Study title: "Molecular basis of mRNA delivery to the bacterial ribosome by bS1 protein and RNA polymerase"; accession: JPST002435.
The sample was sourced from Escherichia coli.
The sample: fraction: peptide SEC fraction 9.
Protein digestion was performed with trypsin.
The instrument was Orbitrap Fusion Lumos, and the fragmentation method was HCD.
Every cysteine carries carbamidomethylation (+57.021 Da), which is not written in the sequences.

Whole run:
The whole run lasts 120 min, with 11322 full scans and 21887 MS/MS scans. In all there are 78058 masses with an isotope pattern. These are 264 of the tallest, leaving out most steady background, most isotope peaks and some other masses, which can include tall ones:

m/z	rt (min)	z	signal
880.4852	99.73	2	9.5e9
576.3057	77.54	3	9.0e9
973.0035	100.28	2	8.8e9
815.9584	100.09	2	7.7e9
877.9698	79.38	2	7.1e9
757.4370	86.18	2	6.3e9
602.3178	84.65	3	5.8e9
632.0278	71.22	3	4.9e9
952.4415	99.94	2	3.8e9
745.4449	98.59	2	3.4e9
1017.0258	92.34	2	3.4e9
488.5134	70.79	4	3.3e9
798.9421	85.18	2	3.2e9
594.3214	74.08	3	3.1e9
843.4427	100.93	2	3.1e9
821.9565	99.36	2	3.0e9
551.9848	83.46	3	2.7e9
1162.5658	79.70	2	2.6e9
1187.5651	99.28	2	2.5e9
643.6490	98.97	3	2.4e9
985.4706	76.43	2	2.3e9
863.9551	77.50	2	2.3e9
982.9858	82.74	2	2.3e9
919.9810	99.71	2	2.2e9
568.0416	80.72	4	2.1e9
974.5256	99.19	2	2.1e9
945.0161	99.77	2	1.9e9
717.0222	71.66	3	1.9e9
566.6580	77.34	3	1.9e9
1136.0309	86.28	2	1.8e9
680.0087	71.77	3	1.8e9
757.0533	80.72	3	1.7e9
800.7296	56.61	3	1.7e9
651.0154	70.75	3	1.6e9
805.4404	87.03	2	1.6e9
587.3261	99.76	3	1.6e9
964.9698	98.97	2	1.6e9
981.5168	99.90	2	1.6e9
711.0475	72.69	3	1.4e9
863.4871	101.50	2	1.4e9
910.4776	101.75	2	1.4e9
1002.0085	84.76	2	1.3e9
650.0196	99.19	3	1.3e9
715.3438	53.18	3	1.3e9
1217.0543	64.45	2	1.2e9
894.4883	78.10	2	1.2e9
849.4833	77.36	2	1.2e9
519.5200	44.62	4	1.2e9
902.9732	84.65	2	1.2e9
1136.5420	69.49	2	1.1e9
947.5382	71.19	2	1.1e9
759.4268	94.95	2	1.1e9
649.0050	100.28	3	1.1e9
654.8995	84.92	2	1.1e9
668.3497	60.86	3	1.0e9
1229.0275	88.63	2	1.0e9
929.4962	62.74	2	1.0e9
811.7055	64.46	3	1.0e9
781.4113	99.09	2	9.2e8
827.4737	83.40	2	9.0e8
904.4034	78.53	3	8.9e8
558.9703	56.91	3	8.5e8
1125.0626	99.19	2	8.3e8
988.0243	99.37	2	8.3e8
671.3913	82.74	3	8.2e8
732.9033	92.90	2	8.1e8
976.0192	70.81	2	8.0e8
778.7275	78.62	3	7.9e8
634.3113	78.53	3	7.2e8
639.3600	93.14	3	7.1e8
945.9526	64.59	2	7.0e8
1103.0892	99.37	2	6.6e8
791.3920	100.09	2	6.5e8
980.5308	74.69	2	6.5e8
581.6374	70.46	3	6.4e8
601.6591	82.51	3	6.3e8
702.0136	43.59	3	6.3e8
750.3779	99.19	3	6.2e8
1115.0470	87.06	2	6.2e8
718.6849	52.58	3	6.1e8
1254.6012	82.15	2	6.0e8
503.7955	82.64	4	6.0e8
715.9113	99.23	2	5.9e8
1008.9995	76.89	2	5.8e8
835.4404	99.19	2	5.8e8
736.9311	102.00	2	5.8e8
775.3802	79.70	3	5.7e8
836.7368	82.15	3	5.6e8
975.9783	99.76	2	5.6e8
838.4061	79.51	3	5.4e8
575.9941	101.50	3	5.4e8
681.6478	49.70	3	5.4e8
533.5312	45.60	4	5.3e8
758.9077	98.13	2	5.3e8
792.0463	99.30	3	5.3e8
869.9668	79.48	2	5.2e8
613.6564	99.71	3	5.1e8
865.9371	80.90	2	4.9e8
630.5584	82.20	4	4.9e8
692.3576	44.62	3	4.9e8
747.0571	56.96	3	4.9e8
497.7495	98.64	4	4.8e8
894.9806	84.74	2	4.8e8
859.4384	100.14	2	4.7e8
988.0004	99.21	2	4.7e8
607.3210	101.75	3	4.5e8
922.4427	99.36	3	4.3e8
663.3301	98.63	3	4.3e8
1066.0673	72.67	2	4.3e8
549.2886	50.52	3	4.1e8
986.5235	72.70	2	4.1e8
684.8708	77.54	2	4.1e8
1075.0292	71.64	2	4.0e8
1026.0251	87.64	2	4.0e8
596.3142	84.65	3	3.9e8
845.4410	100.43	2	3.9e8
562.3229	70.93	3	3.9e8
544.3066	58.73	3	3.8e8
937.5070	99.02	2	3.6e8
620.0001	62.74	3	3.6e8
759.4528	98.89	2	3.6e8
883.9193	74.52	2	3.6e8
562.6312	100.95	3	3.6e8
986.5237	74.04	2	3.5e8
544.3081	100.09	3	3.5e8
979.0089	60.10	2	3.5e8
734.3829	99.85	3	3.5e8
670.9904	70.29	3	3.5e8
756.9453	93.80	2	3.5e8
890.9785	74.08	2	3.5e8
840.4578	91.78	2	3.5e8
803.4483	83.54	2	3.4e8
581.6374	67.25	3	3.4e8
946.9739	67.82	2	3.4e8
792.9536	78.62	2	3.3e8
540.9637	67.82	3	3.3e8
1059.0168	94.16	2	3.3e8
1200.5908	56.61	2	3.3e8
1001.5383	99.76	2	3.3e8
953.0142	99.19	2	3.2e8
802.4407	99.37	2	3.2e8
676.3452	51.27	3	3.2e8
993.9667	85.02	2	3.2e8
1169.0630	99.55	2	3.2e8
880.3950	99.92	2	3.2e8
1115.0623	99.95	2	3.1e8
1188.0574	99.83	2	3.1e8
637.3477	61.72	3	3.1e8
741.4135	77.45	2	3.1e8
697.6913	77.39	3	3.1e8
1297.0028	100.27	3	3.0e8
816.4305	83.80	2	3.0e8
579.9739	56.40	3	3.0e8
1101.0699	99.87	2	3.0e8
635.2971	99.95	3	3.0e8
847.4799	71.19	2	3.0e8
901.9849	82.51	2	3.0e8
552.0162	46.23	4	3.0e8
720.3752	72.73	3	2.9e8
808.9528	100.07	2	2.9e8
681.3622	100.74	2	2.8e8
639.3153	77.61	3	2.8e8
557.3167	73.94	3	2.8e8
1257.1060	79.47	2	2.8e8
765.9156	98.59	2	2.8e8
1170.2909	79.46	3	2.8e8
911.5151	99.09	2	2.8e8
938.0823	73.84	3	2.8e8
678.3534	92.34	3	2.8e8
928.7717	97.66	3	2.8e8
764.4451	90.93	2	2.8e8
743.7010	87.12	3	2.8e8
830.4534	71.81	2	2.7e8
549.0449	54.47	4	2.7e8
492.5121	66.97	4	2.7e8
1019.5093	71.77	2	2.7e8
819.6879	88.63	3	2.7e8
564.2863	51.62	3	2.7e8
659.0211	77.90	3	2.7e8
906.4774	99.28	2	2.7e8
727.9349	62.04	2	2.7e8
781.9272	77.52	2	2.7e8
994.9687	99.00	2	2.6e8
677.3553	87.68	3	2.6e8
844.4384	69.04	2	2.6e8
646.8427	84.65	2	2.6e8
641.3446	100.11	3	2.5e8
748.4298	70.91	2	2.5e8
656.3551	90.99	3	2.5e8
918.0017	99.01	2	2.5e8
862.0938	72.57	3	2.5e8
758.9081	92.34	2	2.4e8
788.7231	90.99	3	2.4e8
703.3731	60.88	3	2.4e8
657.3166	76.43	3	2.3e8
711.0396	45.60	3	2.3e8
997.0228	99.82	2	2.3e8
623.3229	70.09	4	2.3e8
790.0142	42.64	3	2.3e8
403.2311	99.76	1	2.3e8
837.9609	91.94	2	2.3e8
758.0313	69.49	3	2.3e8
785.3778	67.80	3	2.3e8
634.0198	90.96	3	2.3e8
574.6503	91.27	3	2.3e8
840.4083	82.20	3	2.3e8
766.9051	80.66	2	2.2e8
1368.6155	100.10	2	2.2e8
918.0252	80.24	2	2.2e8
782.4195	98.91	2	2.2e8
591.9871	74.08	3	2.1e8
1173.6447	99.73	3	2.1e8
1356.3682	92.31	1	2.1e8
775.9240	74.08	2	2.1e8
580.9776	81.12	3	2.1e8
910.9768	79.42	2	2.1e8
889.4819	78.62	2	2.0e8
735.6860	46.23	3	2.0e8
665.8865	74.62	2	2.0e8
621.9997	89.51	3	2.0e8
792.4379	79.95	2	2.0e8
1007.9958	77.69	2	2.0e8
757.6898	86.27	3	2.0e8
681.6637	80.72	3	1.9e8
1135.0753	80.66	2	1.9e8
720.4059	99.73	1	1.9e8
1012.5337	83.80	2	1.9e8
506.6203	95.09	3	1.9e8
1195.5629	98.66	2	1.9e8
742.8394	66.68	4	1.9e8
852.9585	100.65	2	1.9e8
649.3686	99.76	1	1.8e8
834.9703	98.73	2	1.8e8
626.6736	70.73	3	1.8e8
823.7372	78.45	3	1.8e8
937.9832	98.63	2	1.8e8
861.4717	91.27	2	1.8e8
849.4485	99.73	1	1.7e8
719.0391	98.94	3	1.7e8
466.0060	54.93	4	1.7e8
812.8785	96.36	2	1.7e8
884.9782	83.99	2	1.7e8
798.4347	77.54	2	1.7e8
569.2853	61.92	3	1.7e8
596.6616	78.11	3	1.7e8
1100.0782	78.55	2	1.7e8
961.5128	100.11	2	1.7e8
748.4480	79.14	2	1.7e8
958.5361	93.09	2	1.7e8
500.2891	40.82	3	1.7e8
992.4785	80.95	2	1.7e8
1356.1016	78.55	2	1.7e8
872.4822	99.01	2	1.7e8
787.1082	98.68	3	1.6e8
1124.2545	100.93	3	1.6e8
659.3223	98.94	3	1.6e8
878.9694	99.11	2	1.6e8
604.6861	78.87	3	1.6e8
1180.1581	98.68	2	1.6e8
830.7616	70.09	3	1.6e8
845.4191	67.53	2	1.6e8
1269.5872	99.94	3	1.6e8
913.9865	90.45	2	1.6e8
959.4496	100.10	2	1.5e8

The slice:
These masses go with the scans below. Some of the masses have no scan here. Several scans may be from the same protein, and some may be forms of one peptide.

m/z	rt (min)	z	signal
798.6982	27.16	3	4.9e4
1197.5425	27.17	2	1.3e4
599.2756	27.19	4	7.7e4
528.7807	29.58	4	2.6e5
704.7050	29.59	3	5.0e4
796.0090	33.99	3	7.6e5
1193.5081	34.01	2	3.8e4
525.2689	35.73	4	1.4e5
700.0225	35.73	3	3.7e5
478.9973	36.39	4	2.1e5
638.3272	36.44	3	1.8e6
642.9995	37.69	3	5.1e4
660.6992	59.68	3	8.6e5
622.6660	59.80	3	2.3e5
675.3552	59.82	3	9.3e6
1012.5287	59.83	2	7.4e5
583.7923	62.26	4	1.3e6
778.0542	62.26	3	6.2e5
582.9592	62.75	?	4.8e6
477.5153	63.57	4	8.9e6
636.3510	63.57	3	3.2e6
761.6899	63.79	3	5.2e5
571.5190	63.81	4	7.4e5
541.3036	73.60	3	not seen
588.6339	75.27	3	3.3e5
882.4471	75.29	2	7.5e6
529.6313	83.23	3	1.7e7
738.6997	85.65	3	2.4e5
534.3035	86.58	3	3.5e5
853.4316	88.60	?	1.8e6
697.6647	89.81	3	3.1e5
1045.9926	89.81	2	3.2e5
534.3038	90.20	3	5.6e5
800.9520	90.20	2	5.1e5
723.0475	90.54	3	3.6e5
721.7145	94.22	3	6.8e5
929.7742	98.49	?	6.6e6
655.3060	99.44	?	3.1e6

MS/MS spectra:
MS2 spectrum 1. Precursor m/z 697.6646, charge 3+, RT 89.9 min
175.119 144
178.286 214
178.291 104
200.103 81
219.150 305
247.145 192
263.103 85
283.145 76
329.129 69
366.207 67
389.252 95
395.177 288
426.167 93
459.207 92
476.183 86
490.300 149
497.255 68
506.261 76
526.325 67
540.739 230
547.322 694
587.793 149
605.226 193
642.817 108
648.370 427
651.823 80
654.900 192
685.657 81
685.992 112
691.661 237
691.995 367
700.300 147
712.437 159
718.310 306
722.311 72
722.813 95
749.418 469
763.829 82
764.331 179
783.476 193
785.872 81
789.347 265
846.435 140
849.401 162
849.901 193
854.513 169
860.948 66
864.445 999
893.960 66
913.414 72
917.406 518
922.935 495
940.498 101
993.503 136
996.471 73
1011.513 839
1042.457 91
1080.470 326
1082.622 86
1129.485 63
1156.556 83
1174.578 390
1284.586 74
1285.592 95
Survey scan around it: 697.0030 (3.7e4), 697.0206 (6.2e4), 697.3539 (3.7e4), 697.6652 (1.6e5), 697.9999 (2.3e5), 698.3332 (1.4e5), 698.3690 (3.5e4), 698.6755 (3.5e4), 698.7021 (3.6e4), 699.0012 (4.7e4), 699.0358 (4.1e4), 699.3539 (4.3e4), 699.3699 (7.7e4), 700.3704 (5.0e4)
Call: CSVEELAQYFDTTGTTIR (very high)
What each peak is: 864.445 (y8), 1011.513 (y9), 547.322 (y5), 917.406 (b8), 749.418 (y7), 648.370 (y6), 1174.578 (y10), 691.995 (parent-NH3³⁺), 1080.470 (b9), 718.310 (b6), 789.347 (b7), 691.661 (parent-H2O³⁺), 605.226 (b5), 587.793 (y10²⁺), 490.300 (y4), 700.300 (b6-H2O), 175.119 (y1), 846.435 (y8-H2O), 993.503 (y9-H2O), 642.817 (y11-H2O²⁺), 389.252 (y3), 426.167 (YFD internal), 476.183 (b4), 263.103 (FD internal), 200.103 (AQ internal), 651.823 (y11²⁺), 506.261 (y9²⁺), 329.129 (b3-H2O), 497.255 (y9-H2O²⁺), 366.207 (y7-H2O²⁺)

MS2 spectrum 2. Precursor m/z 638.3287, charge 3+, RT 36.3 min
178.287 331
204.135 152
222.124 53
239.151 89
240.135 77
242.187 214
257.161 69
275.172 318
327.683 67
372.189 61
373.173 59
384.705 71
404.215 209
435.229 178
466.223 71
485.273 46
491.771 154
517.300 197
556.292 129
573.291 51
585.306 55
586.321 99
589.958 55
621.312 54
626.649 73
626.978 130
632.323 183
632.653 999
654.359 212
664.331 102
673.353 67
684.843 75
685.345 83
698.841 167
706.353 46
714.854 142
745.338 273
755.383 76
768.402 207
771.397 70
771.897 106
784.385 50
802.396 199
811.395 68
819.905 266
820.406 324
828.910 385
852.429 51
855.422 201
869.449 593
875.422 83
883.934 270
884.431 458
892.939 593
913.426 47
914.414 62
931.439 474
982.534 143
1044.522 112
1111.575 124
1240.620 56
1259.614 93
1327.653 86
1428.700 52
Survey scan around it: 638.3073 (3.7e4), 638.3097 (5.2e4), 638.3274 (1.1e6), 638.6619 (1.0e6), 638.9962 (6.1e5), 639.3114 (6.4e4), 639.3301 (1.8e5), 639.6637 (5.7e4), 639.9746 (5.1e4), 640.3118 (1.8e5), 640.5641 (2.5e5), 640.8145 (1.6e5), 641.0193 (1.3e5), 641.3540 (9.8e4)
Call: KQDLTSEEITNHIEAGK (very high)
What each peak is: 632.653 (parent-NH3³⁺), 892.939 (y16²⁺), 869.449 (y8), 931.439 (b8), 884.431 (y16-NH3²⁺), 828.910 (y15²⁺), 820.406 (b14²⁺ 13C), 275.172 (y3), 883.934 (b16²⁺), 819.905 (b14²⁺), 654.359 (y6), 404.215 (y4), 768.402 (y7), 855.422 (b15²⁺), 802.396 (b7), 517.300 (y5), 632.323 (parent-H2O³⁺), 435.229 (y8²⁺), 698.841 (b12²⁺), 491.771 (y9²⁺), 204.135 (y2), 982.534 (y9), 714.854 (y13²⁺), 556.292 (y10²⁺), 1111.575 (y10), 1044.522 (b9), 771.897 (y14²⁺ 13C), 664.331 (y12²⁺), 586.321 (b5), 1259.614 (b11), 239.151 (b2-H2O), 1327.653 (y12), 875.422 (b16-NH3²⁺), 240.135 (b2-NH3), 755.383 (b13²⁺), 384.705 (y7²⁺), 466.223 (b8²⁺), 771.397 (y14²⁺), 257.161 (b2), 811.395 (b14-NH3²⁺), 327.683 (y6²⁺), 673.353 (b6), 914.414 (b8-NH3), 372.189 (b3), 1240.620 (y11), 621.312 (b11-H2O²⁺), 1428.700 (y13), 573.291 (b10²⁺), 852.429 (y8-NH3), 784.385 (b7-H2O), 913.426 (b8-H2O), 485.273 (b4)

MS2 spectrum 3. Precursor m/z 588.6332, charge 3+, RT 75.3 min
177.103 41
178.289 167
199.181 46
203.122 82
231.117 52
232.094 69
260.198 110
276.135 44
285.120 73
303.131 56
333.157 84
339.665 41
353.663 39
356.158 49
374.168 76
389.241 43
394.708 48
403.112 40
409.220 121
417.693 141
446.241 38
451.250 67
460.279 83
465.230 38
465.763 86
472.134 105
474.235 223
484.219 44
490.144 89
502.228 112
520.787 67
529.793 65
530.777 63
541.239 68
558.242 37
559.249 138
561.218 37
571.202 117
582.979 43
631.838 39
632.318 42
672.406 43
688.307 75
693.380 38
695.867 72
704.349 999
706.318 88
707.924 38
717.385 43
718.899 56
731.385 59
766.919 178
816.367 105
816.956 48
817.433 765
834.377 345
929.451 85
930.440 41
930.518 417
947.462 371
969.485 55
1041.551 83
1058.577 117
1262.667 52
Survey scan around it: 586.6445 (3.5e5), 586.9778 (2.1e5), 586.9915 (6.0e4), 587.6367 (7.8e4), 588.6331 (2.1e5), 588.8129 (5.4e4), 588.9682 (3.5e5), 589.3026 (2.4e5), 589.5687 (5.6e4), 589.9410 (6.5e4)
Call: SGSAAQGFQLLDEAELK (very high)
What each peak is: 704.349 (y6), 817.433 (y7), 930.518 (y8), 947.462 (b10), 834.377 (b9), 474.235 (a6), 559.249 (b7), 409.220 (y7²⁺), 1058.577 (y9), 502.228 (b6), 260.198 (y2), 816.367 (b9-H2O), 706.318 (b8), 465.763 (y8²⁺), 929.451 (b10-H2O), 333.157 (QGF internal), 1041.551 (y9-NH3), 460.279 (y4), 374.168 (b5), 688.307 (b8-H2O), 285.120 (b4-H2O), 695.867 (y12²⁺), 232.094 (b3), 541.239 (b7-H2O), 520.787 (y9-H2O²⁺), 529.793 (y9²⁺), 731.385 (y13²⁺), 303.131 (b4), 1262.667 (y11), 356.158 (b5-H2O), 276.135 (FQ internal), 484.219 (b6-H2O), 389.241 (y3), 930.440 (b10-NH3), 631.838 (y11²⁺), 446.241 (GFQL internal)

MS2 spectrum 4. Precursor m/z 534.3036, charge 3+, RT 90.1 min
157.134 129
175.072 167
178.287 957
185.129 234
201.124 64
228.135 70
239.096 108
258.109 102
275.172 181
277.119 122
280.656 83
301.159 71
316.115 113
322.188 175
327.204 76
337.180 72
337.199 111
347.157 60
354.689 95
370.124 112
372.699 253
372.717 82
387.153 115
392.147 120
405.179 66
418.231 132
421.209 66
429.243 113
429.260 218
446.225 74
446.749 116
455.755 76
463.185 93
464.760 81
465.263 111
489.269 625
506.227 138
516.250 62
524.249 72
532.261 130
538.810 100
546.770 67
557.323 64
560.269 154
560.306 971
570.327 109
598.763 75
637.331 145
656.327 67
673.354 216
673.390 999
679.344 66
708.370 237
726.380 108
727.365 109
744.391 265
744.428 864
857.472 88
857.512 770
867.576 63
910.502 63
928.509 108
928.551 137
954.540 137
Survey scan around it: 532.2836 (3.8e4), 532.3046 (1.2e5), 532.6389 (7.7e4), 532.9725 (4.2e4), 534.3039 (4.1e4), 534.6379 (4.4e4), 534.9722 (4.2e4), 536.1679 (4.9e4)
Call: SSTAVNLALALAAE(me)GAK (high)
What each peak is: 673.390 (y7), 560.306 (y6), 744.428 (y8), 857.512 (y9), 489.269 (y5), 744.391 (b8), 185.129 (LA internal), 429.260 (y9²⁺), 673.354 (b7), 275.172 (y3), 175.072 (b2), 560.269 (b6), 928.551 (y10), 418.231 (y4), 157.134 (LA-CO internal), 337.199 (y7²⁺), 727.365 (b8-NH3), 726.380 (b8-H2O), 928.509 (b10), 258.109 (b3-H2O), 857.472 (b9), 280.656 (y6²⁺), 372.717 (y8²⁺), 327.204 (VNL internal), 446.225 (b5), 228.135 (NL internal), 656.327 (b7-NH3), 201.124 (y2-NH3), 910.502 (b10-H2O), 347.157 (b4)

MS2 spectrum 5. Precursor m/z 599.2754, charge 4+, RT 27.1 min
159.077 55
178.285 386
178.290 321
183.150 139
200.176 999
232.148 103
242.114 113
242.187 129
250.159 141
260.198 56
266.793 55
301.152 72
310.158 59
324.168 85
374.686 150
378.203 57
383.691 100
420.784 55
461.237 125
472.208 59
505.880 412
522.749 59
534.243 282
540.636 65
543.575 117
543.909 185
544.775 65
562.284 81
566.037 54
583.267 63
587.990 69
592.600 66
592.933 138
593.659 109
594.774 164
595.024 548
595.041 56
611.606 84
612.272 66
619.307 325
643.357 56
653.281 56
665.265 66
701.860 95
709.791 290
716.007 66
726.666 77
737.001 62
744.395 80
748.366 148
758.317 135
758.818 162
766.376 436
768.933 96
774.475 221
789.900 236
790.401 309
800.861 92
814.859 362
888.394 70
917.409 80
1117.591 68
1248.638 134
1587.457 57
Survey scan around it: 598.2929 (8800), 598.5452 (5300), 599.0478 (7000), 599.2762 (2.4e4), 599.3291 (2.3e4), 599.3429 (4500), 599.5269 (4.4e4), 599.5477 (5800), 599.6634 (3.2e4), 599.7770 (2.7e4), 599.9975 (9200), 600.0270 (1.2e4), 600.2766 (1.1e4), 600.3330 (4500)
Call: SVHICSNCGHHEPIFGTGGAEK (high)
What each peak is: 595.024 (parent-NH3⁴⁺), 766.376 (y8), 505.880 (b13³⁺), 814.859 (b14²⁺), 619.307 (y7), 709.791 (b12²⁺), 543.909 (b14³⁺ 13C), 594.774 (parent-H2O⁴⁺), 758.818 (b13²⁺ 13C), 374.686 (y8-H2O²⁺), 748.366 (y8-H2O), 592.933 (b15³⁺ 13C), 758.317 (b13²⁺), 461.237 (y5), 543.575 (b14³⁺), 383.691 (y8²⁺), 324.168 (b3), 611.606 (b16³⁺), 562.284 (y6), 301.152 (y7-H2O²⁺), 888.394 (b15²⁺), 592.600 (b15³⁺), 310.158 (y7²⁺), 653.281 (y18³⁺), 159.077 (GT internal)

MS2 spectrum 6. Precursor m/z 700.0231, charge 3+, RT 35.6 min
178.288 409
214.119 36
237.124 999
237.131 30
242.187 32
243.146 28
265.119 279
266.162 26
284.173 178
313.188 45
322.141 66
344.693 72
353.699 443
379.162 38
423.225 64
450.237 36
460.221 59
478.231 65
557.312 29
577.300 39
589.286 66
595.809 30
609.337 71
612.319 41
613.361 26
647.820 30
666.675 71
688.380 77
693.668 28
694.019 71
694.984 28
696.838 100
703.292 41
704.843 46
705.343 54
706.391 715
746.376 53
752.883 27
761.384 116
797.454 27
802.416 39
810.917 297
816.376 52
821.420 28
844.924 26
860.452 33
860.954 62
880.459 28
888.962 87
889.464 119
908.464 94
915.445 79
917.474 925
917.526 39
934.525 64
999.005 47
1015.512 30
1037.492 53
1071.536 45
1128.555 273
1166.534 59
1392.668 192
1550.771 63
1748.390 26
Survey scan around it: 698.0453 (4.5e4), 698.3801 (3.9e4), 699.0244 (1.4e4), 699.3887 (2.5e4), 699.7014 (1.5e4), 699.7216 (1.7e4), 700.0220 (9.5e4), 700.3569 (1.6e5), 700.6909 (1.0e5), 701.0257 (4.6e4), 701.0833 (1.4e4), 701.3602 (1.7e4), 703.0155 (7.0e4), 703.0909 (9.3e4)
Call: TYGGVVLNKEESDPPIDHK (very high)
What each peak is: 237.124 (a2), 917.474 (y17²⁺), 706.391 (y6), 353.699 (y6²⁺), 810.917 (y14²⁺), 265.119 (b2), 1392.668 (b13), 284.173 (y2), 889.464 (y16²⁺ 13C), 761.384 (y13²⁺), 696.838 (b13²⁺), 888.962 (y16²⁺), 688.380 (y6-H2O), 344.693 (y6-H2O²⁺), 694.019 (parent-H2O³⁺), 609.337 (y5), 322.141 (b3), 478.231 (b5), 423.225 (DPPI internal), 860.954 (y15²⁺ 13C), 460.221 (b5-H2O), 1166.534 (y10), 705.343 (y12²⁺ 13C), 1037.492 (y9), 999.005 (y18²⁺), 704.843 (y12²⁺), 313.188 (GGVV internal), 577.300 (b6), 379.162 (b4), 450.237 (a5), 214.119 (GGV internal), 860.452 (y15²⁺), 595.809 (b11²⁺), 647.820 (y11²⁺), 243.146 (NK internal), 821.420 (y7), 266.162 (y2-H2O)

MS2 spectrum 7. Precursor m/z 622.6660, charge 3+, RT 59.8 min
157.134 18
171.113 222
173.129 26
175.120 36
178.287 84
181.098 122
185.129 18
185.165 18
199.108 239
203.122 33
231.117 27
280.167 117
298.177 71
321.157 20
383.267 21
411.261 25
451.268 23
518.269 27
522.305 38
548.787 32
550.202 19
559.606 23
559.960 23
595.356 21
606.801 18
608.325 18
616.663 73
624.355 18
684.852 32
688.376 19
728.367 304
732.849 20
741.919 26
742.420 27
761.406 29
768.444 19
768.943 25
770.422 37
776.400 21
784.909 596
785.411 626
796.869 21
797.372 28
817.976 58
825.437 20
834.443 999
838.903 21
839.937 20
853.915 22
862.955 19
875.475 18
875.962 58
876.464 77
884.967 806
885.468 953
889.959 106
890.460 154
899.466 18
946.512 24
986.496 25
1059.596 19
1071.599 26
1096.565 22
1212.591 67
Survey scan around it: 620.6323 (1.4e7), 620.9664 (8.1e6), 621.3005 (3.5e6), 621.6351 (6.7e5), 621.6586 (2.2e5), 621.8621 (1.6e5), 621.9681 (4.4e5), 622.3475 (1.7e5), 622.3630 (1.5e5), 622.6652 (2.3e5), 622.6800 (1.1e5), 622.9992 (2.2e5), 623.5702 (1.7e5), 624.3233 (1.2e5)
Call: PTVISRPESEFTAIYR (very high)
What each peak is: 834.443 (y14²⁺), 885.468 (y15²⁺ 13C), 884.967 (y15²⁺), 785.411 (y13²⁺ 13C), 784.909 (y13²⁺), 728.367 (y12²⁺), 199.108 (b2), 171.113 (a2), 181.098 (b2-H2O), 280.167 (b3-H2O), 876.464 (y15-H2O²⁺ 13C), 616.663 (parent-H2O³⁺), 298.177 (b3), 1212.591 (y10), 875.962 (y15-H2O²⁺), 522.305 (y4), 770.422 (y6), 175.120 (y1), 548.787 (b10²⁺), 684.852 (y11²⁺), 411.261 (b4), 986.496 (y8), 451.268 (y3), 1096.565 (b10), 776.400 (y13-NH3²⁺), 383.267 (a4), 825.437 (y14-H2O²⁺), 321.157 (y2-NH3), 185.129 (AI internal), 606.801 (y10²⁺), 899.466 (y7), 157.134 (AI-CO internal)

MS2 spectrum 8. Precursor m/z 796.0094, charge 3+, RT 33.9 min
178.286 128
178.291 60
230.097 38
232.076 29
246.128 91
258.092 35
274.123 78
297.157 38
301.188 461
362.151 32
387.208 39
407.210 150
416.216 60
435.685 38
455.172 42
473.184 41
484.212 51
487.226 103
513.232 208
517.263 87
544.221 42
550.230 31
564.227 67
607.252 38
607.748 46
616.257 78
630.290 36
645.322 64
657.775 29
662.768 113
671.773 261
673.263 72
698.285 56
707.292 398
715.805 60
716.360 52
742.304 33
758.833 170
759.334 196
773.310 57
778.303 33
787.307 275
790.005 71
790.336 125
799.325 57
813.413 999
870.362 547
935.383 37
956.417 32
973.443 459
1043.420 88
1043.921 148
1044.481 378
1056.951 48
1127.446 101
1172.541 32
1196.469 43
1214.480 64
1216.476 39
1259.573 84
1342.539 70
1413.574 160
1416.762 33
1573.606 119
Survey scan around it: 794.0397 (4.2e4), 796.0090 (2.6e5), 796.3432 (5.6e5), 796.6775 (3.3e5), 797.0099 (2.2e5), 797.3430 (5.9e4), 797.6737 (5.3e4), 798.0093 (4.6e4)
Call: CLLCHDAPCSQACPAQTDPGK (very high)
What each peak is: 813.413 (y8), 870.362 (b7), 301.188 (y3), 973.443 (y9), 707.292 (b12²⁺), 1044.481 (y10), 787.307 (b13²⁺), 671.773 (b11²⁺), 513.232 (PAQTD internal), 759.334 (y14²⁺ 13C), 758.833 (y14²⁺), 1413.574 (b12), 407.210 (y8²⁺), 1043.921 (b18²⁺ 13C), 790.336 (parent-NH3³⁺), 1573.606 (b13), 662.768 (b11-H2O²⁺), 487.226 (y9²⁺), 1127.446 (b9), 246.128 (a2), 1043.420 (b18²⁺), 517.263 (y5), 1259.573 (y12), 274.123 (b2), 790.005 (parent-H2O³⁺), 1342.539 (b11), 564.227 (b9²⁺), 1214.480 (b10), 645.322 (y6), 416.216 (y4), 799.325 (b6), 698.285 (b12-H2O²⁺), 716.360 (y7), 484.212 (b8²⁺), 1056.951 (y19²⁺), 607.748 (b10²⁺), 1196.469 (b10-H2O), 544.221 (PCSQA internal), 473.184 (PCSQ internal), 387.208 (b3), 230.097 (PC-CO internal), 435.685 (b7²⁺), 297.157 (PAQ internal), 935.383 (b16²⁺), 630.290 (y12²⁺), 258.092 (PC internal), 778.303 (b13-H2O²⁺), 956.417 (y9-NH3), 1172.541 (y11), 232.076 (AC internal)

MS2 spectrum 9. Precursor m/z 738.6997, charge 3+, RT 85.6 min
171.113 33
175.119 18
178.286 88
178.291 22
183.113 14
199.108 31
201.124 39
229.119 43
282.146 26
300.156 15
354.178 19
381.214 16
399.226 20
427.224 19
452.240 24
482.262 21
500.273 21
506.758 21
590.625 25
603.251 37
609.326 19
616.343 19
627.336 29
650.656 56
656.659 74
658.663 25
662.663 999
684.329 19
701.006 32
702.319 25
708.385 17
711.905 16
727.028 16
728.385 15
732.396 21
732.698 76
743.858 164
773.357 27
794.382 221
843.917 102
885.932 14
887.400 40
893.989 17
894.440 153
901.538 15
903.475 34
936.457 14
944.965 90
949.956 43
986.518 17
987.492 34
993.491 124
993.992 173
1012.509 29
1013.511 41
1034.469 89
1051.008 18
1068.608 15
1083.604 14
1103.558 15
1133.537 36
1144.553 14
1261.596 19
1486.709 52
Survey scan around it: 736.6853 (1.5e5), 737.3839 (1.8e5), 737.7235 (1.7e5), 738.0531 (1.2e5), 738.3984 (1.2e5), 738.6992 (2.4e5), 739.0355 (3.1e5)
Call: LDPTTVTPQQVFNAVCHMR (very high)
What each peak is: 662.663 (y17³⁺), 794.382 (y13²⁺), 993.992 (y17²⁺ 13C), 743.858 (y12²⁺), 894.440 (y15²⁺), 993.491 (y17²⁺), 843.917 (y14²⁺), 944.965 (y16²⁺), 1034.469 (y8), 732.698 (parent-H2O³⁺), 1486.709 (y12), 229.119 (b2), 887.400 (y7), 201.124 (a2), 603.251 (y4), 1133.537 (y9), 171.113 (AV internal), 701.006 (y18³⁺), 199.108 (PT internal), 627.336 (b6), 773.357 (y6), 282.146 (PTT-H2O internal), 702.319 (y5), 500.273 (PTTVT internal), 399.226 (a4), 609.326 (b6-H2O), 354.178 (PQQ internal), 427.224 (b4), 1261.596 (y10), 175.119 (y1), 1051.008 (y18²⁺), 300.156 (PTT internal), 728.385 (b7), 885.932 (y15-NH3²⁺)

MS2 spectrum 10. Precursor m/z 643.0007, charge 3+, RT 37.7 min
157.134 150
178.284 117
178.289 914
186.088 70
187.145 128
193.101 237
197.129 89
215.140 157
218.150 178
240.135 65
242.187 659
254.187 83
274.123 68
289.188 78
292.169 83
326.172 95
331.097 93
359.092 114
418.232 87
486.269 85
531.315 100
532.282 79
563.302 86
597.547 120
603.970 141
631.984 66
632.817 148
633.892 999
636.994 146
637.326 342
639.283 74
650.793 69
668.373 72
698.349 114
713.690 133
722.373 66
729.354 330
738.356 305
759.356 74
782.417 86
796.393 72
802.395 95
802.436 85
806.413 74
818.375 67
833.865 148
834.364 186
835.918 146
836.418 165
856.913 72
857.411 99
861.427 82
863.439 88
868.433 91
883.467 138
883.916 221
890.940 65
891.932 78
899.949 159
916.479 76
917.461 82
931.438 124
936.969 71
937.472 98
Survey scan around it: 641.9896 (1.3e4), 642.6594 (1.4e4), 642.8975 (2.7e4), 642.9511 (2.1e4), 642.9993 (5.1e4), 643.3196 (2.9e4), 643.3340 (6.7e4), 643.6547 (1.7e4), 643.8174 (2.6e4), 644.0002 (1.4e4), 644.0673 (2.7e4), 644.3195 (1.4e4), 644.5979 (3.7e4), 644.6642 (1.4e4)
Call: no confident match

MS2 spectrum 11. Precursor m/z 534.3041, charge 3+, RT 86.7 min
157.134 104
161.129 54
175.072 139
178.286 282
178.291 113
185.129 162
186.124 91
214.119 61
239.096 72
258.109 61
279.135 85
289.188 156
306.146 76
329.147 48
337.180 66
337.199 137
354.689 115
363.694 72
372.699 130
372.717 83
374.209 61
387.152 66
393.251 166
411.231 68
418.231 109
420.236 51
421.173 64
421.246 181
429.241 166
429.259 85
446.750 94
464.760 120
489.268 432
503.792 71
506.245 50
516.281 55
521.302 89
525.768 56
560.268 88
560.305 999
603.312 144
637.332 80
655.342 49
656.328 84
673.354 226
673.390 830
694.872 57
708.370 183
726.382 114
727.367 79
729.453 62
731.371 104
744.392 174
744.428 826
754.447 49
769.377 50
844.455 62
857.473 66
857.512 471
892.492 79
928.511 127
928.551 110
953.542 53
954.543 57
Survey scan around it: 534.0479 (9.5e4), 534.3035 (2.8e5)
Call: not identified

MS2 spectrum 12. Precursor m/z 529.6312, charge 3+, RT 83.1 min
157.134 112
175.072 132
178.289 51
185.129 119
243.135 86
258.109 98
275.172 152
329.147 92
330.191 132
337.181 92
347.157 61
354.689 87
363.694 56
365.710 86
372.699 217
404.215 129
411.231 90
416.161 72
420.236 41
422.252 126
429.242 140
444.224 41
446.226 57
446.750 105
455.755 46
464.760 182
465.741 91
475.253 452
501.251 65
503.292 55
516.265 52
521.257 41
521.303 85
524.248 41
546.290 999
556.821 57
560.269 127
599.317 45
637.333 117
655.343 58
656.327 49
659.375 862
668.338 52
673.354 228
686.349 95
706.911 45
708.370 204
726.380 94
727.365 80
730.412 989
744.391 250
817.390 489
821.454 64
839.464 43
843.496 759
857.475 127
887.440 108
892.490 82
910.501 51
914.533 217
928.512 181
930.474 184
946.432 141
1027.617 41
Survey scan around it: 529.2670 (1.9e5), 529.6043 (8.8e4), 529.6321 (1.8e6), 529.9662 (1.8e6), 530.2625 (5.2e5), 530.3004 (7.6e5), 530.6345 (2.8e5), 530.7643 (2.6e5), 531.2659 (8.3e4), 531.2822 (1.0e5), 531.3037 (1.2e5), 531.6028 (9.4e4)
Compared with scan 4, the neutral mass is about 14.02 Da lighter. Shared peaks include that scan's b4, b5, b6, b7, b8, b9, b10 and y3. Moved by the same mass, divided by the ion's charge: that scan's y4 to 404.215, y5 to 475.253, y6 to 546.290, y7 to 659.375, y7²⁺ to 330.191.
Call: SSTAVNLALALAAEGAK (very high)
What each peak is: 546.290 (y6), 730.412 (y8), 659.375 (y7), 843.496 (y9), 475.253 (y5), 744.391 (b8), 673.354 (b7), 914.533 (y10), 928.512 (b10), 275.172 (y3), 330.191 (y7²⁺), 175.072 (b2), 404.215 (y4), 560.269 (b6), 857.475 (b9), 422.252 (y9²⁺), 185.129 (LA internal), 157.134 (LA-CO internal), 258.109 (b3-H2O), 726.380 (b8-H2O), 329.147 (b4-H2O), 365.710 (y8²⁺), 727.365 (b8-NH3), 347.157 (b4), 655.343 (b7-H2O), 446.226 (b5), 910.501 (b10-H2O), 656.327 (b7-NH3), 706.911 (y15²⁺), 839.464 (b9-H2O), 1027.617 (y11)

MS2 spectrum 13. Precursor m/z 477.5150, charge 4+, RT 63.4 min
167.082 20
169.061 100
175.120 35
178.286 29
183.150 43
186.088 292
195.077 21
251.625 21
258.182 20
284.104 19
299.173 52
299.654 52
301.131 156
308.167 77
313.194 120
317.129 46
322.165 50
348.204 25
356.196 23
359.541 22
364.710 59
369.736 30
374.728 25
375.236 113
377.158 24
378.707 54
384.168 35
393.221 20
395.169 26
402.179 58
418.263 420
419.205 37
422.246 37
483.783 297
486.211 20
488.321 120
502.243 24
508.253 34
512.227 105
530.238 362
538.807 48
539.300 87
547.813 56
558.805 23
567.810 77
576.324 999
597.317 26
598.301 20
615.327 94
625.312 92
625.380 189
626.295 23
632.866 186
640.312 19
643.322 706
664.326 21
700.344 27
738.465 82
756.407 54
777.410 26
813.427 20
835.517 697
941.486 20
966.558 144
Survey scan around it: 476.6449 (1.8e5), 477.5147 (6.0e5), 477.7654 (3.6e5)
Call: YHTQLLGQMPLHISLR (very high)
What each peak is: 576.324 (y10²⁺), 643.322 (b5), 835.517 (y7), 418.263 (y7²⁺), 530.238 (b4), 483.783 (y8²⁺), 186.088 (GQ internal), 625.380 (y5), 632.866 (y11²⁺), 301.131 (b2), 966.558 (y8), 488.321 (y4), 313.194 (y5²⁺), 375.236 (y3), 512.227 (b4-H2O), 615.327 (a5), 625.312 (b5-H2O), 539.300 (y9-NH3²⁺), 738.465 (y6), 567.810 (y10-NH3²⁺), 402.179 (b3), 547.813 (y9²⁺), 378.707 (b6²⁺), 756.407 (b6), 299.173 (LGQ internal), 322.165 (b5²⁺), 538.807 (y9-H2O²⁺), 317.129 (GQM internal), 422.246 (y11³⁺), 384.168 (b3-H2O), 175.120 (y1), 369.736 (y6²⁺), 348.204 (PLH internal), 502.243 (a4), 626.295 (b5-NH3), 941.486 (b8), 813.427 (b7)

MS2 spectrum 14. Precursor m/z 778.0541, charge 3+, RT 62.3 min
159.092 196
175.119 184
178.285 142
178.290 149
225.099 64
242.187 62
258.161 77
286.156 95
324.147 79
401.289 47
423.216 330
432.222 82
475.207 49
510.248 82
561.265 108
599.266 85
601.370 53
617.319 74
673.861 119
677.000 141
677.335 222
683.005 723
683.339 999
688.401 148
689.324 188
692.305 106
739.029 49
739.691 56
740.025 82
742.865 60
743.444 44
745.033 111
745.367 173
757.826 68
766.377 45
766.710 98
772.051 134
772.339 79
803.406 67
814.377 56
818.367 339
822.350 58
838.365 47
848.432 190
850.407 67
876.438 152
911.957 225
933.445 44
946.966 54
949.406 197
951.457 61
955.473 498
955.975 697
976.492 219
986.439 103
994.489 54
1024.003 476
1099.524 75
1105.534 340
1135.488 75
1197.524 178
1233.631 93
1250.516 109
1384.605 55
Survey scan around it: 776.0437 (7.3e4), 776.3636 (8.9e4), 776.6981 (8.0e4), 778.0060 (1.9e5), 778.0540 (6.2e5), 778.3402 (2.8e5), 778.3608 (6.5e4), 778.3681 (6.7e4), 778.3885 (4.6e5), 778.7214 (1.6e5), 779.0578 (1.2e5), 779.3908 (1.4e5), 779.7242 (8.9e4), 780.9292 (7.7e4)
Call: VWHSAFEELKEQCSAELLR (very high)
What each peak is: 683.339 (y17³⁺ 13C), 683.005 (y17³⁺), 955.975 (y16²⁺ 13C), 955.473 (y16²⁺), 1024.003 (y17²⁺), 1105.534 (y9), 423.216 (b3), 911.957 (y15²⁺), 976.492 (y8), 159.092 (W immonium), 848.432 (y7), 175.119 (y1), 745.367 (y18³⁺ 13C), 876.438 (y14²⁺), 688.401 (y6), 772.051 (parent-H2O³⁺), 673.861 (y11²⁺), 745.033 (y18³⁺), 986.439 (b8), 286.156 (b2), 1233.631 (y10), 510.248 (b4), 324.147 (WH internal), 258.161 (a2), 1099.524 (b9), 617.319 (y10²⁺), 225.099 (HS internal), 242.187 (LK internal), 742.865 (b12²⁺), 946.966 (y16-NH3²⁺), 601.370 (y5), 401.289 (y3)

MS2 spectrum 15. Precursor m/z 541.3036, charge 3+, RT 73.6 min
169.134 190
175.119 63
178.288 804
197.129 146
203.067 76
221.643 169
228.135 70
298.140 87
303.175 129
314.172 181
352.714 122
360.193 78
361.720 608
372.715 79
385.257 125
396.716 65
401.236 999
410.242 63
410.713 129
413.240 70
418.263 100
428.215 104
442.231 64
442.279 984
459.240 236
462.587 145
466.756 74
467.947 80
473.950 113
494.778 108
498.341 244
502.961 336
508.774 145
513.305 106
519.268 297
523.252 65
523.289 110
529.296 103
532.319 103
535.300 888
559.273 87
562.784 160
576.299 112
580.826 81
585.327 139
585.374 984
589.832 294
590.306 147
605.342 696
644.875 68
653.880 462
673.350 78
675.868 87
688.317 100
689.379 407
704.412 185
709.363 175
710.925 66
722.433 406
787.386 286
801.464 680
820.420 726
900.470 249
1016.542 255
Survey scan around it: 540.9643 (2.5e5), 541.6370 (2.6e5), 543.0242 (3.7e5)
Call: DSLKDEVLHSLLPR (very high)
What each peak is: 585.374 (y5), 535.300 (parent-H2O³⁺), 361.720 (y6²⁺), 653.880 (y11²⁺), 722.433 (y6), 502.961 (y13³⁺), 519.268 (b9²⁺), 589.832 (y10²⁺), 787.386 (b7), 900.470 (b8), 498.341 (y4), 562.784 (b10²⁺), 385.257 (y3), 352.714 (y6-H2O²⁺), 473.950 (y12³⁺), 532.319 (y9²⁺), 418.263 (y7²⁺), 688.317 (b6), 298.140 (b3-H2O), 675.868 (b12²⁺), 559.273 (b5), 580.826 (y10-H2O²⁺), 203.067 (b2), 644.875 (y11-H2O²⁺), 175.119 (y1)
Likely also present: FPHPPLMPVYPVAR/3 at m/z 540.96, with 442.279 (y4), 576.299 (b5), 605.342 (y5), 689.379 (b6), 704.412 (y6), 801.464 (y7), 820.420 (b7), 1016.542 (b9)

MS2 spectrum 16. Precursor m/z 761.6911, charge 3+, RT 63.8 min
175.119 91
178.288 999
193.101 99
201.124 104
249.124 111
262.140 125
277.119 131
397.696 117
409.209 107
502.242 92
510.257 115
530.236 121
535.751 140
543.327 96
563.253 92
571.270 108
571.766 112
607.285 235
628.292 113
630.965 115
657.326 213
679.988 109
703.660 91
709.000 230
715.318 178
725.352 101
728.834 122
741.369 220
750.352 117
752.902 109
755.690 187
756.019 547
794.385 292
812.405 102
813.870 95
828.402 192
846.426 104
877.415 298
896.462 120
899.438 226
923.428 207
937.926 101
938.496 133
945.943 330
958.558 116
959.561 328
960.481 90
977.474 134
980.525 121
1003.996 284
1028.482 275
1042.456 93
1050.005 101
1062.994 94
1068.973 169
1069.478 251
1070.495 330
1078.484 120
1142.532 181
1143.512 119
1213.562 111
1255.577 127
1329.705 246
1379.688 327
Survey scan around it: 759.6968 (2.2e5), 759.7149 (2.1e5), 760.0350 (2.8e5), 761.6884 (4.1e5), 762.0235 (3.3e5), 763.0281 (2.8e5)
Call: SASFHGQLAENAFEHFTFDK (very high)
What each peak is: 756.019 (parent-NH3³⁺), 945.943 (y16²⁺), 1070.495 (y8), 877.415 (y15²⁺), 794.385 (y6), 1028.482 (b10), 1069.478 (b19²⁺ 13C), 607.285 (b12²⁺), 709.000 (y18³⁺), 899.438 (b9), 657.326 (y5), 923.428 (y7), 828.402 (b8), 755.690 (parent-H2O³⁺), 1142.532 (b11), 715.318 (b7), 1068.973 (b19²⁺), 535.751 (y8²⁺), 277.119 (FE internal), 1255.577 (y10), 262.140 (y2), 530.236 (b5), 397.696 (y6²⁺), 510.257 (y4), 628.292 (y10²⁺), 571.766 (b11²⁺), 1213.562 (b12), 249.124 (FT internal), 679.988 (y17³⁺), 571.270 (y9²⁺), 409.209 (y3), 937.926 (b17²⁺), 813.870 (b15²⁺), 1062.994 (y18²⁺), 563.253 (b11-NH3²⁺), 502.242 (a5)

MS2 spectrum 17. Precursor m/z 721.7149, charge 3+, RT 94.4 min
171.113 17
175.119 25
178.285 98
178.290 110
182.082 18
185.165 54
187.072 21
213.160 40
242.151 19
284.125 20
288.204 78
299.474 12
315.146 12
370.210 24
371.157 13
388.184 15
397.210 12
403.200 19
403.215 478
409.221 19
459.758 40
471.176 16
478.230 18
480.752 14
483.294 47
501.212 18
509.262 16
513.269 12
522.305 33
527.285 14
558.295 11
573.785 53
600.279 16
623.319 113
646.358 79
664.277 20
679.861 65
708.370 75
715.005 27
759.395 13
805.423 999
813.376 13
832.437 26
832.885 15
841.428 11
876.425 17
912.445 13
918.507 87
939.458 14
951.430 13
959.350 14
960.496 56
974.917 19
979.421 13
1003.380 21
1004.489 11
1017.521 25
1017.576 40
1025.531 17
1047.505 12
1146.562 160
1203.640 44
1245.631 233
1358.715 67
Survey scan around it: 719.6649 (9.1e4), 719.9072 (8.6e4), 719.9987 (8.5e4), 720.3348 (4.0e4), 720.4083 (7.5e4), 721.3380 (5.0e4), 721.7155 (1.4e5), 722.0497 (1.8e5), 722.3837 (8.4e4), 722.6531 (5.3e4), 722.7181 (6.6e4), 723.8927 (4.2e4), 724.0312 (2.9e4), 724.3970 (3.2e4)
Call: VAAQLYWQGEVIPGEISFR (very high)
What each peak is: 805.423 (y7), 403.215 (y7²⁺), 1245.631 (b11), 1146.562 (b10), 918.507 (y8), 646.358 (b6), 708.370 (y6), 1358.715 (b12), 960.496 (b8), 185.165 (VI-CO internal), 483.294 (b5), 1203.640 (y11), 1017.576 (y9), 213.160 (VI internal), 459.758 (y8²⁺), 522.305 (y4), 832.437 (b7), 1017.521 (b9), 175.119 (y1), 370.210 (b4), 187.072 (GE internal), 284.125 (PGE internal), 409.221 (y3), 242.151 (b3), 501.212 (WQGE internal), 171.113 (b2), 759.395 (y13²⁺), 397.210 (IPGE internal), 315.146 (WQ internal)

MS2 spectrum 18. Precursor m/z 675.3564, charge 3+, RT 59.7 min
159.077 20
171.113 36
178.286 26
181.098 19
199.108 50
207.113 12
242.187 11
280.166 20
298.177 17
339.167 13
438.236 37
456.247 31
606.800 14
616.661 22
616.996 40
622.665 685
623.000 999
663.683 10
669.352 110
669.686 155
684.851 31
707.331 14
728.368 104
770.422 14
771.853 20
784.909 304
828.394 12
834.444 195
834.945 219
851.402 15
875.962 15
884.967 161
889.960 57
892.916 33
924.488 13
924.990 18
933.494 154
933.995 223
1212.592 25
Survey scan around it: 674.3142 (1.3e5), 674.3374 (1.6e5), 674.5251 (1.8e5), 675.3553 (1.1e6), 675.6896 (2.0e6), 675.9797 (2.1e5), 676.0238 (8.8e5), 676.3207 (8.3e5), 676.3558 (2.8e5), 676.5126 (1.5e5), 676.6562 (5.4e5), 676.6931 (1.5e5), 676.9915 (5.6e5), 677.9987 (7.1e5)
Relative to scan 7, this peptide measures about 158.07 Da heavier. Shared peaks include that scan's y6, y10, y10²⁺, y11²⁺, y12²⁺, y13²⁺, y14²⁺ and y15²⁺. Shifted by that mass: that scan's b3 to 456.247 (b5 here).
Call: GTPTVISRPESEFTAIYR (high)
What each peak is: 623.000 (y16³⁺ 13C), 622.665 (y16³⁺), 784.909 (y13²⁺), 933.995 (y16²⁺ 13C), 834.945 (y14²⁺ 13C), 834.444 (y14²⁺), 884.967 (y15²⁺), 669.686 (parent-NH3³⁺), 933.494 (y16²⁺), 669.352 (parent-H2O³⁺), 728.368 (y12²⁺), 199.108 (TP internal), 438.236 (b5-H2O), 171.113 (TP-CO internal), 684.851 (y11²⁺), 456.247 (b5), 1212.592 (y10), 280.166 (PTV-H2O internal), 159.077 (b2), 181.098 (TP-H2O internal), 924.990 (y16-NH3²⁺), 298.177 (PTV internal), 875.962 (y15-H2O²⁺), 770.422 (y6), 606.800 (y10²⁺), 924.488 (y16-H2O²⁺), 339.167 (b4-H2O)

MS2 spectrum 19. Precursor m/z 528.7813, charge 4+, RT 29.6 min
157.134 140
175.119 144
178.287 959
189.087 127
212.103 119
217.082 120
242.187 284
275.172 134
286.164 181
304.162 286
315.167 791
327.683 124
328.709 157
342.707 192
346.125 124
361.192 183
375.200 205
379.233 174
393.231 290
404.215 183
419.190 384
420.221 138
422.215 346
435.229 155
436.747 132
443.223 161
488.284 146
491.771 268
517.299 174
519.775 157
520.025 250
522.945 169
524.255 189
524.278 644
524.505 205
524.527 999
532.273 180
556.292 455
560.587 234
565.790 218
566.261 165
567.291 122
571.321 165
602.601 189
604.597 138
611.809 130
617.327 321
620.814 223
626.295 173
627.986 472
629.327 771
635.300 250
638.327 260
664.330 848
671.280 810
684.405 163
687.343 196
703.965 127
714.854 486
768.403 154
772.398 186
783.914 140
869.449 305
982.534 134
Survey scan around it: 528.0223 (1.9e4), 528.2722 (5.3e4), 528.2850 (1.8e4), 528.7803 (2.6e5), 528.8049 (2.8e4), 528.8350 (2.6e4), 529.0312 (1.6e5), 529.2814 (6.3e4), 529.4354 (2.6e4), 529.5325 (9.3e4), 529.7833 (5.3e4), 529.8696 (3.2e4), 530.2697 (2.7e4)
Compared with scan 2, this peptide measures about 199.13 Da heavier. Recurring here: scan 2's y7, y8, y8²⁺, y9, y9²⁺, y10²⁺, y12²⁺ and y13²⁺. Shifted by that mass, divided by the ion's charge: that scan's b3 to 571.321 (b5 here), b4 to 684.405 (b6 here), b8²⁺ to 565.790 (b10²⁺ here).
Call: AKKQDLTSEEITNHIEAGK (very high)
What each peak is: 524.527 (parent-NH3⁴⁺), 664.330 (y12²⁺), 524.278 (parent-H2O⁴⁺), 714.854 (y13²⁺), 556.292 (y10²⁺), 869.449 (y8), 393.231 (b7²⁺), 491.771 (y9²⁺), 638.327 (y17³⁺), 620.814 (y11²⁺), 565.790 (b10²⁺), 342.707 (b6²⁺), 404.215 (y4), 286.164 (b5²⁺), 517.299 (y5), 571.321 (b5), 684.405 (b6), 443.223 (y12³⁺), 435.229 (y8²⁺), 768.403 (y7), 982.534 (y9), 275.172 (y3), 436.747 (b8²⁺), 611.809 (y11-H2O²⁺), 189.087 (TS internal), 346.125 (SEE internal), 327.683 (y6²⁺), 217.082 (SE internal)

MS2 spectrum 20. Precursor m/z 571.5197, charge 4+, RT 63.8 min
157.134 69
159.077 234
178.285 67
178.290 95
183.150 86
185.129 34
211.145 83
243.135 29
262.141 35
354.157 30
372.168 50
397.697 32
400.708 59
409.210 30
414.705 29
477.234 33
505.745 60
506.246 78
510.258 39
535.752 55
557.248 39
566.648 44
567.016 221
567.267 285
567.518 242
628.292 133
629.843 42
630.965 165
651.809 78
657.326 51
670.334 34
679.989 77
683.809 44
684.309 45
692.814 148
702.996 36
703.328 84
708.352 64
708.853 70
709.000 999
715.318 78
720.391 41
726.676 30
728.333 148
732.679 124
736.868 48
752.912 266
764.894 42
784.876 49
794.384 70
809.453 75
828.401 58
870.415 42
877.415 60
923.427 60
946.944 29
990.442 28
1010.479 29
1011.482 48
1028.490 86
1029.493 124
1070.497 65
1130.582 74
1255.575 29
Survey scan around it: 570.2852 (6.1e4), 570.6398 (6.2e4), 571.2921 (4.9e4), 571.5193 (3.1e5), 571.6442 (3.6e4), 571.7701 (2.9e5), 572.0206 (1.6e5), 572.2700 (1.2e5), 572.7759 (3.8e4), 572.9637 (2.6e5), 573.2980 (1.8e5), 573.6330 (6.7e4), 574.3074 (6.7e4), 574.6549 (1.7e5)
Same neutral mass as scan 16, in a different charge state and at about the same time. Shared peaks include that scan's y7, y8, y8²⁺, y10, y10²⁺, y15²⁺, y17³⁺ and y18³⁺.
Call: SASFHGQLAENAFEHFTFDK (very high)
What each peak is: 709.000 (y18³⁺), 567.267 (parent-NH3⁴⁺), 567.518 (parent-NH3⁴⁺ 13C), 159.077 (b2), 567.016 (parent-H2O⁴⁺), 630.965 (y16³⁺), 728.333 (y12²⁺), 692.814 (y11²⁺), 628.292 (y10²⁺), 732.679 (y19³⁺), 1028.490 (b10), 715.318 (b7), 679.989 (y17³⁺), 794.384 (y6), 157.134 (LA-CO internal), 1070.497 (y8), 877.415 (y15²⁺), 505.745 (b10-H2O²⁺), 923.427 (y7), 828.401 (b8), 535.752 (y8²⁺), 657.326 (y5), 372.168 (SFH internal), 784.876 (y13²⁺), 684.309 (y11-H2O²⁺ 13C), 683.809 (y11-H2O²⁺), 510.258 (y4), 262.141 (y2), 185.129 (LA internal), 397.697 (y6²⁺), 409.210 (y3), 354.157 (SFH-H2O internal), 414.705 (b8²⁺), 1255.575 (y10), 1010.479 (b10-H2O)

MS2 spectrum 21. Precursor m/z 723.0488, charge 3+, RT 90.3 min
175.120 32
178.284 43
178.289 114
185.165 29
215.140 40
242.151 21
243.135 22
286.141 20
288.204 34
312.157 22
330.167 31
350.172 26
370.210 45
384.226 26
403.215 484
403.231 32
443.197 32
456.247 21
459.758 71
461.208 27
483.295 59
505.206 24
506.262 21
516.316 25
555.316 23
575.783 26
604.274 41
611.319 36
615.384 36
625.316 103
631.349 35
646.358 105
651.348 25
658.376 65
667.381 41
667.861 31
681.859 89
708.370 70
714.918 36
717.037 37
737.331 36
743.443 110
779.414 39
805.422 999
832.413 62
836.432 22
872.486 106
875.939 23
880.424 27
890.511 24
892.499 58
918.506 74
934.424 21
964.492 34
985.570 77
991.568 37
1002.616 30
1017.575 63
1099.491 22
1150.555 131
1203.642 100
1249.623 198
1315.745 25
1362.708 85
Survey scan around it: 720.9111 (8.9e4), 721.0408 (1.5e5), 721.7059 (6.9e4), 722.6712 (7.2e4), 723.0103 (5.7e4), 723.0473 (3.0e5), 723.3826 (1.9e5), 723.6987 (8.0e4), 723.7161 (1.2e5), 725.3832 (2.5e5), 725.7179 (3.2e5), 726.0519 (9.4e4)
Relative to scan 17, this peptide measures about 4.00 Da heavier. Recurring here: that scan's y1, y6, y7, y7²⁺, y8, y8²⁺, y9 and y11. Moved by the same mass: scan 17's b7 to 836.432, b8 to 964.492, b10 to 1150.555, b11 to 1249.623, b12 to 1362.708.
Call: VAAQLYW(kyn)QGEVIPGEISFR (high)
What each peak is: 805.422 (y7), 403.215 (y7²⁺), 1249.623 (b11), 1150.555 (b10), 646.358 (b6), 1203.642 (y11), 1362.708 (b12), 918.506 (y8), 459.758 (y8²⁺), 708.370 (y6), 1017.575 (y9), 483.295 (b5), 370.210 (b4), 215.140 (EI-CO internal), 717.037 (parent-H2O³⁺), 964.492 (b8), 175.120 (y1), 330.167 (EIS internal), 384.226 (AAQL internal), 651.348 (y5), 505.206 (W(kyn)QGE internal), 836.432 (b7), 243.135 (EI internal), 312.157 (EIS-H2O internal), 242.151 (b3), 286.141 (GEV internal)

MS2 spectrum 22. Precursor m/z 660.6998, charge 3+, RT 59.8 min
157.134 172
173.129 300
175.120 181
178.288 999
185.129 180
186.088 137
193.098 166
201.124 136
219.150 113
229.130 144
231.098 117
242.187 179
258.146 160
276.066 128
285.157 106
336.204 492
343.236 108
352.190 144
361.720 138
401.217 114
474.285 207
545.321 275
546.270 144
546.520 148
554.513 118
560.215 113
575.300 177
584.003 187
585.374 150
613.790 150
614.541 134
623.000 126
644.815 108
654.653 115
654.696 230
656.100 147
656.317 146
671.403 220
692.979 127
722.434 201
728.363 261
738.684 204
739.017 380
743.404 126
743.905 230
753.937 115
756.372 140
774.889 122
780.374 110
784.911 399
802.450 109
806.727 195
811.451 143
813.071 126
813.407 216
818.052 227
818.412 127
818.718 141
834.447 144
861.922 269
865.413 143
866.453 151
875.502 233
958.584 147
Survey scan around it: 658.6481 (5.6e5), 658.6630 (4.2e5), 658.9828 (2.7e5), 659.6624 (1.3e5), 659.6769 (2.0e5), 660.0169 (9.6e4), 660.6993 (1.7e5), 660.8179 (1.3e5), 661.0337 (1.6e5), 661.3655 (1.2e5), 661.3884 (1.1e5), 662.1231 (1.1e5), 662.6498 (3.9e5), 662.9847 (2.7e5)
Compared with scan 15, the neutral mass is about 358.19 Da heavier. Shared peaks include scan 15's y1, y5, y6 and y6²⁺.
Call: TEKDSLKDEVLHSLLPR (high)
What each peak is: 875.502 (y15²⁺), 654.696 (parent-H2O³⁺), 722.434 (y6), 584.003 (y15³⁺), 175.120 (y1), 585.374 (y5), 811.451 (y14²⁺), 361.720 (y6²⁺), 231.098 (b2), 753.937 (y13²⁺), 802.450 (y14-H2O²⁺)

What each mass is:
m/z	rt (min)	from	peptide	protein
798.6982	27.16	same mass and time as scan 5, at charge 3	SVHICSNCGHHEPIFGTGGAEK	mrp
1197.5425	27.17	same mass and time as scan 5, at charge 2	SVHICSNCGHHEPIFGTGGAEK	mrp
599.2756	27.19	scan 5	SVHICSNCGHHEPIFGTGGAEK	mrp
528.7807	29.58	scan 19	AKKQDLTSEEITNHIEAGK	rdgC
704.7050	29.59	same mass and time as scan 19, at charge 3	AKKQDLTSEEITNHIEAGK	rdgC
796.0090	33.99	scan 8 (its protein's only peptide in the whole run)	CLLCHDAPCSQACPAQTDPGK	preT (rests on one peptide)
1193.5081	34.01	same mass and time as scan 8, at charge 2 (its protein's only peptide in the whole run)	CLLCHDAPCSQACPAQTDPGK	preT (rests on one peptide)
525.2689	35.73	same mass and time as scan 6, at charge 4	TYGGVVLNKEESDPPIDHK	srlR
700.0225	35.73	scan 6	TYGGVVLNKEESDPPIDHK	srlR
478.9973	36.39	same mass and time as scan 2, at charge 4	KQDLTSEEITNHIEAGK	rdgC
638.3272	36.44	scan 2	KQDLTSEEITNHIEAGK	rdgC
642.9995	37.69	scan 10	unassigned	-
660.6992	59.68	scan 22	TEKDSLKDEVLHSLLPR	rdgC
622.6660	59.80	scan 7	PTVISRPESEFTAIYR	mrp
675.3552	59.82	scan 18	GTPTVISRPESEFTAIYR	mrp
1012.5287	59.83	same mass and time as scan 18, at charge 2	GTPTVISRPESEFTAIYR	mrp
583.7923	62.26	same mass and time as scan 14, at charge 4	VWHSAFEELKEQCSAELLR	mrp
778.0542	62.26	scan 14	VWHSAFEELKEQCSAELLR	mrp
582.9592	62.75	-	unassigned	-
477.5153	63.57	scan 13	YHTQLLGQMPLHISLR	mrp
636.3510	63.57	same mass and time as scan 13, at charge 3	YHTQLLGQMPLHISLR	mrp
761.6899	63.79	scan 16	SASFHGQLAENAFEHFTFDK	srlR
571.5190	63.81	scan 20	SASFHGQLAENAFEHFTFDK	srlR
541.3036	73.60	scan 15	DSLKDEVLHSLLPR	rdgC
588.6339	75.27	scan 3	SGSAAQGFQLLDEAELK	rdgC
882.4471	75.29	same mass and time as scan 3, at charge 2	SGSAAQGFQLLDEAELK	rdgC
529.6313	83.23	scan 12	SSTAVNLALALAAEGAK	mrp
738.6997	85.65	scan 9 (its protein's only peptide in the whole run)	LDPTTVTPQQVFNAVCHMR	murB (rests on one peptide)
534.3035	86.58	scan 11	unassigned	-
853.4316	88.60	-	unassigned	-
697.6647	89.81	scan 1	CSVEELAQYFDTTGTTIR	srlR
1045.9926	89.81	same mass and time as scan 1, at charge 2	CSVEELAQYFDTTGTTIR	srlR
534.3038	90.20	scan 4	SSTAVNLALALAAE(me)GAK	mrp
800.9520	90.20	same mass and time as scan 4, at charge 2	SSTAVNLALALAAE(me)GAK	mrp
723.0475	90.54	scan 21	VAAQLYW(kyn)QGEVIPGEISFR	mrp
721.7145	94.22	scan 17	VAAQLYWQGEVIPGEISFR	mrp
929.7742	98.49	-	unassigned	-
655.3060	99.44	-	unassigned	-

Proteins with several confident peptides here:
- Scans 1, 6, 16 and 20: 3 peptides of Glucitol operon repressor (srlR, P15082). These scans cover residues 20-37, 52-70 and 149-168 of its 257 residues.
- Scans 2, 3, 15, 19 and 22: 5 peptides of Recombination-associated protein RdgC (rdgC, P36767). These scans cover residues 102-118, 182-198 and 209-227 of its 303 residues.
- Scans 4, 5, 7, 12, 13, 14, 17, 18 and 21: 7 peptides of Iron-sulfur cluster carrier protein (mrp, P0AF08). These scans cover residues 58-76, 122-138, 279-300, 305-320, 326-343 and 349-367 of its 369 residues.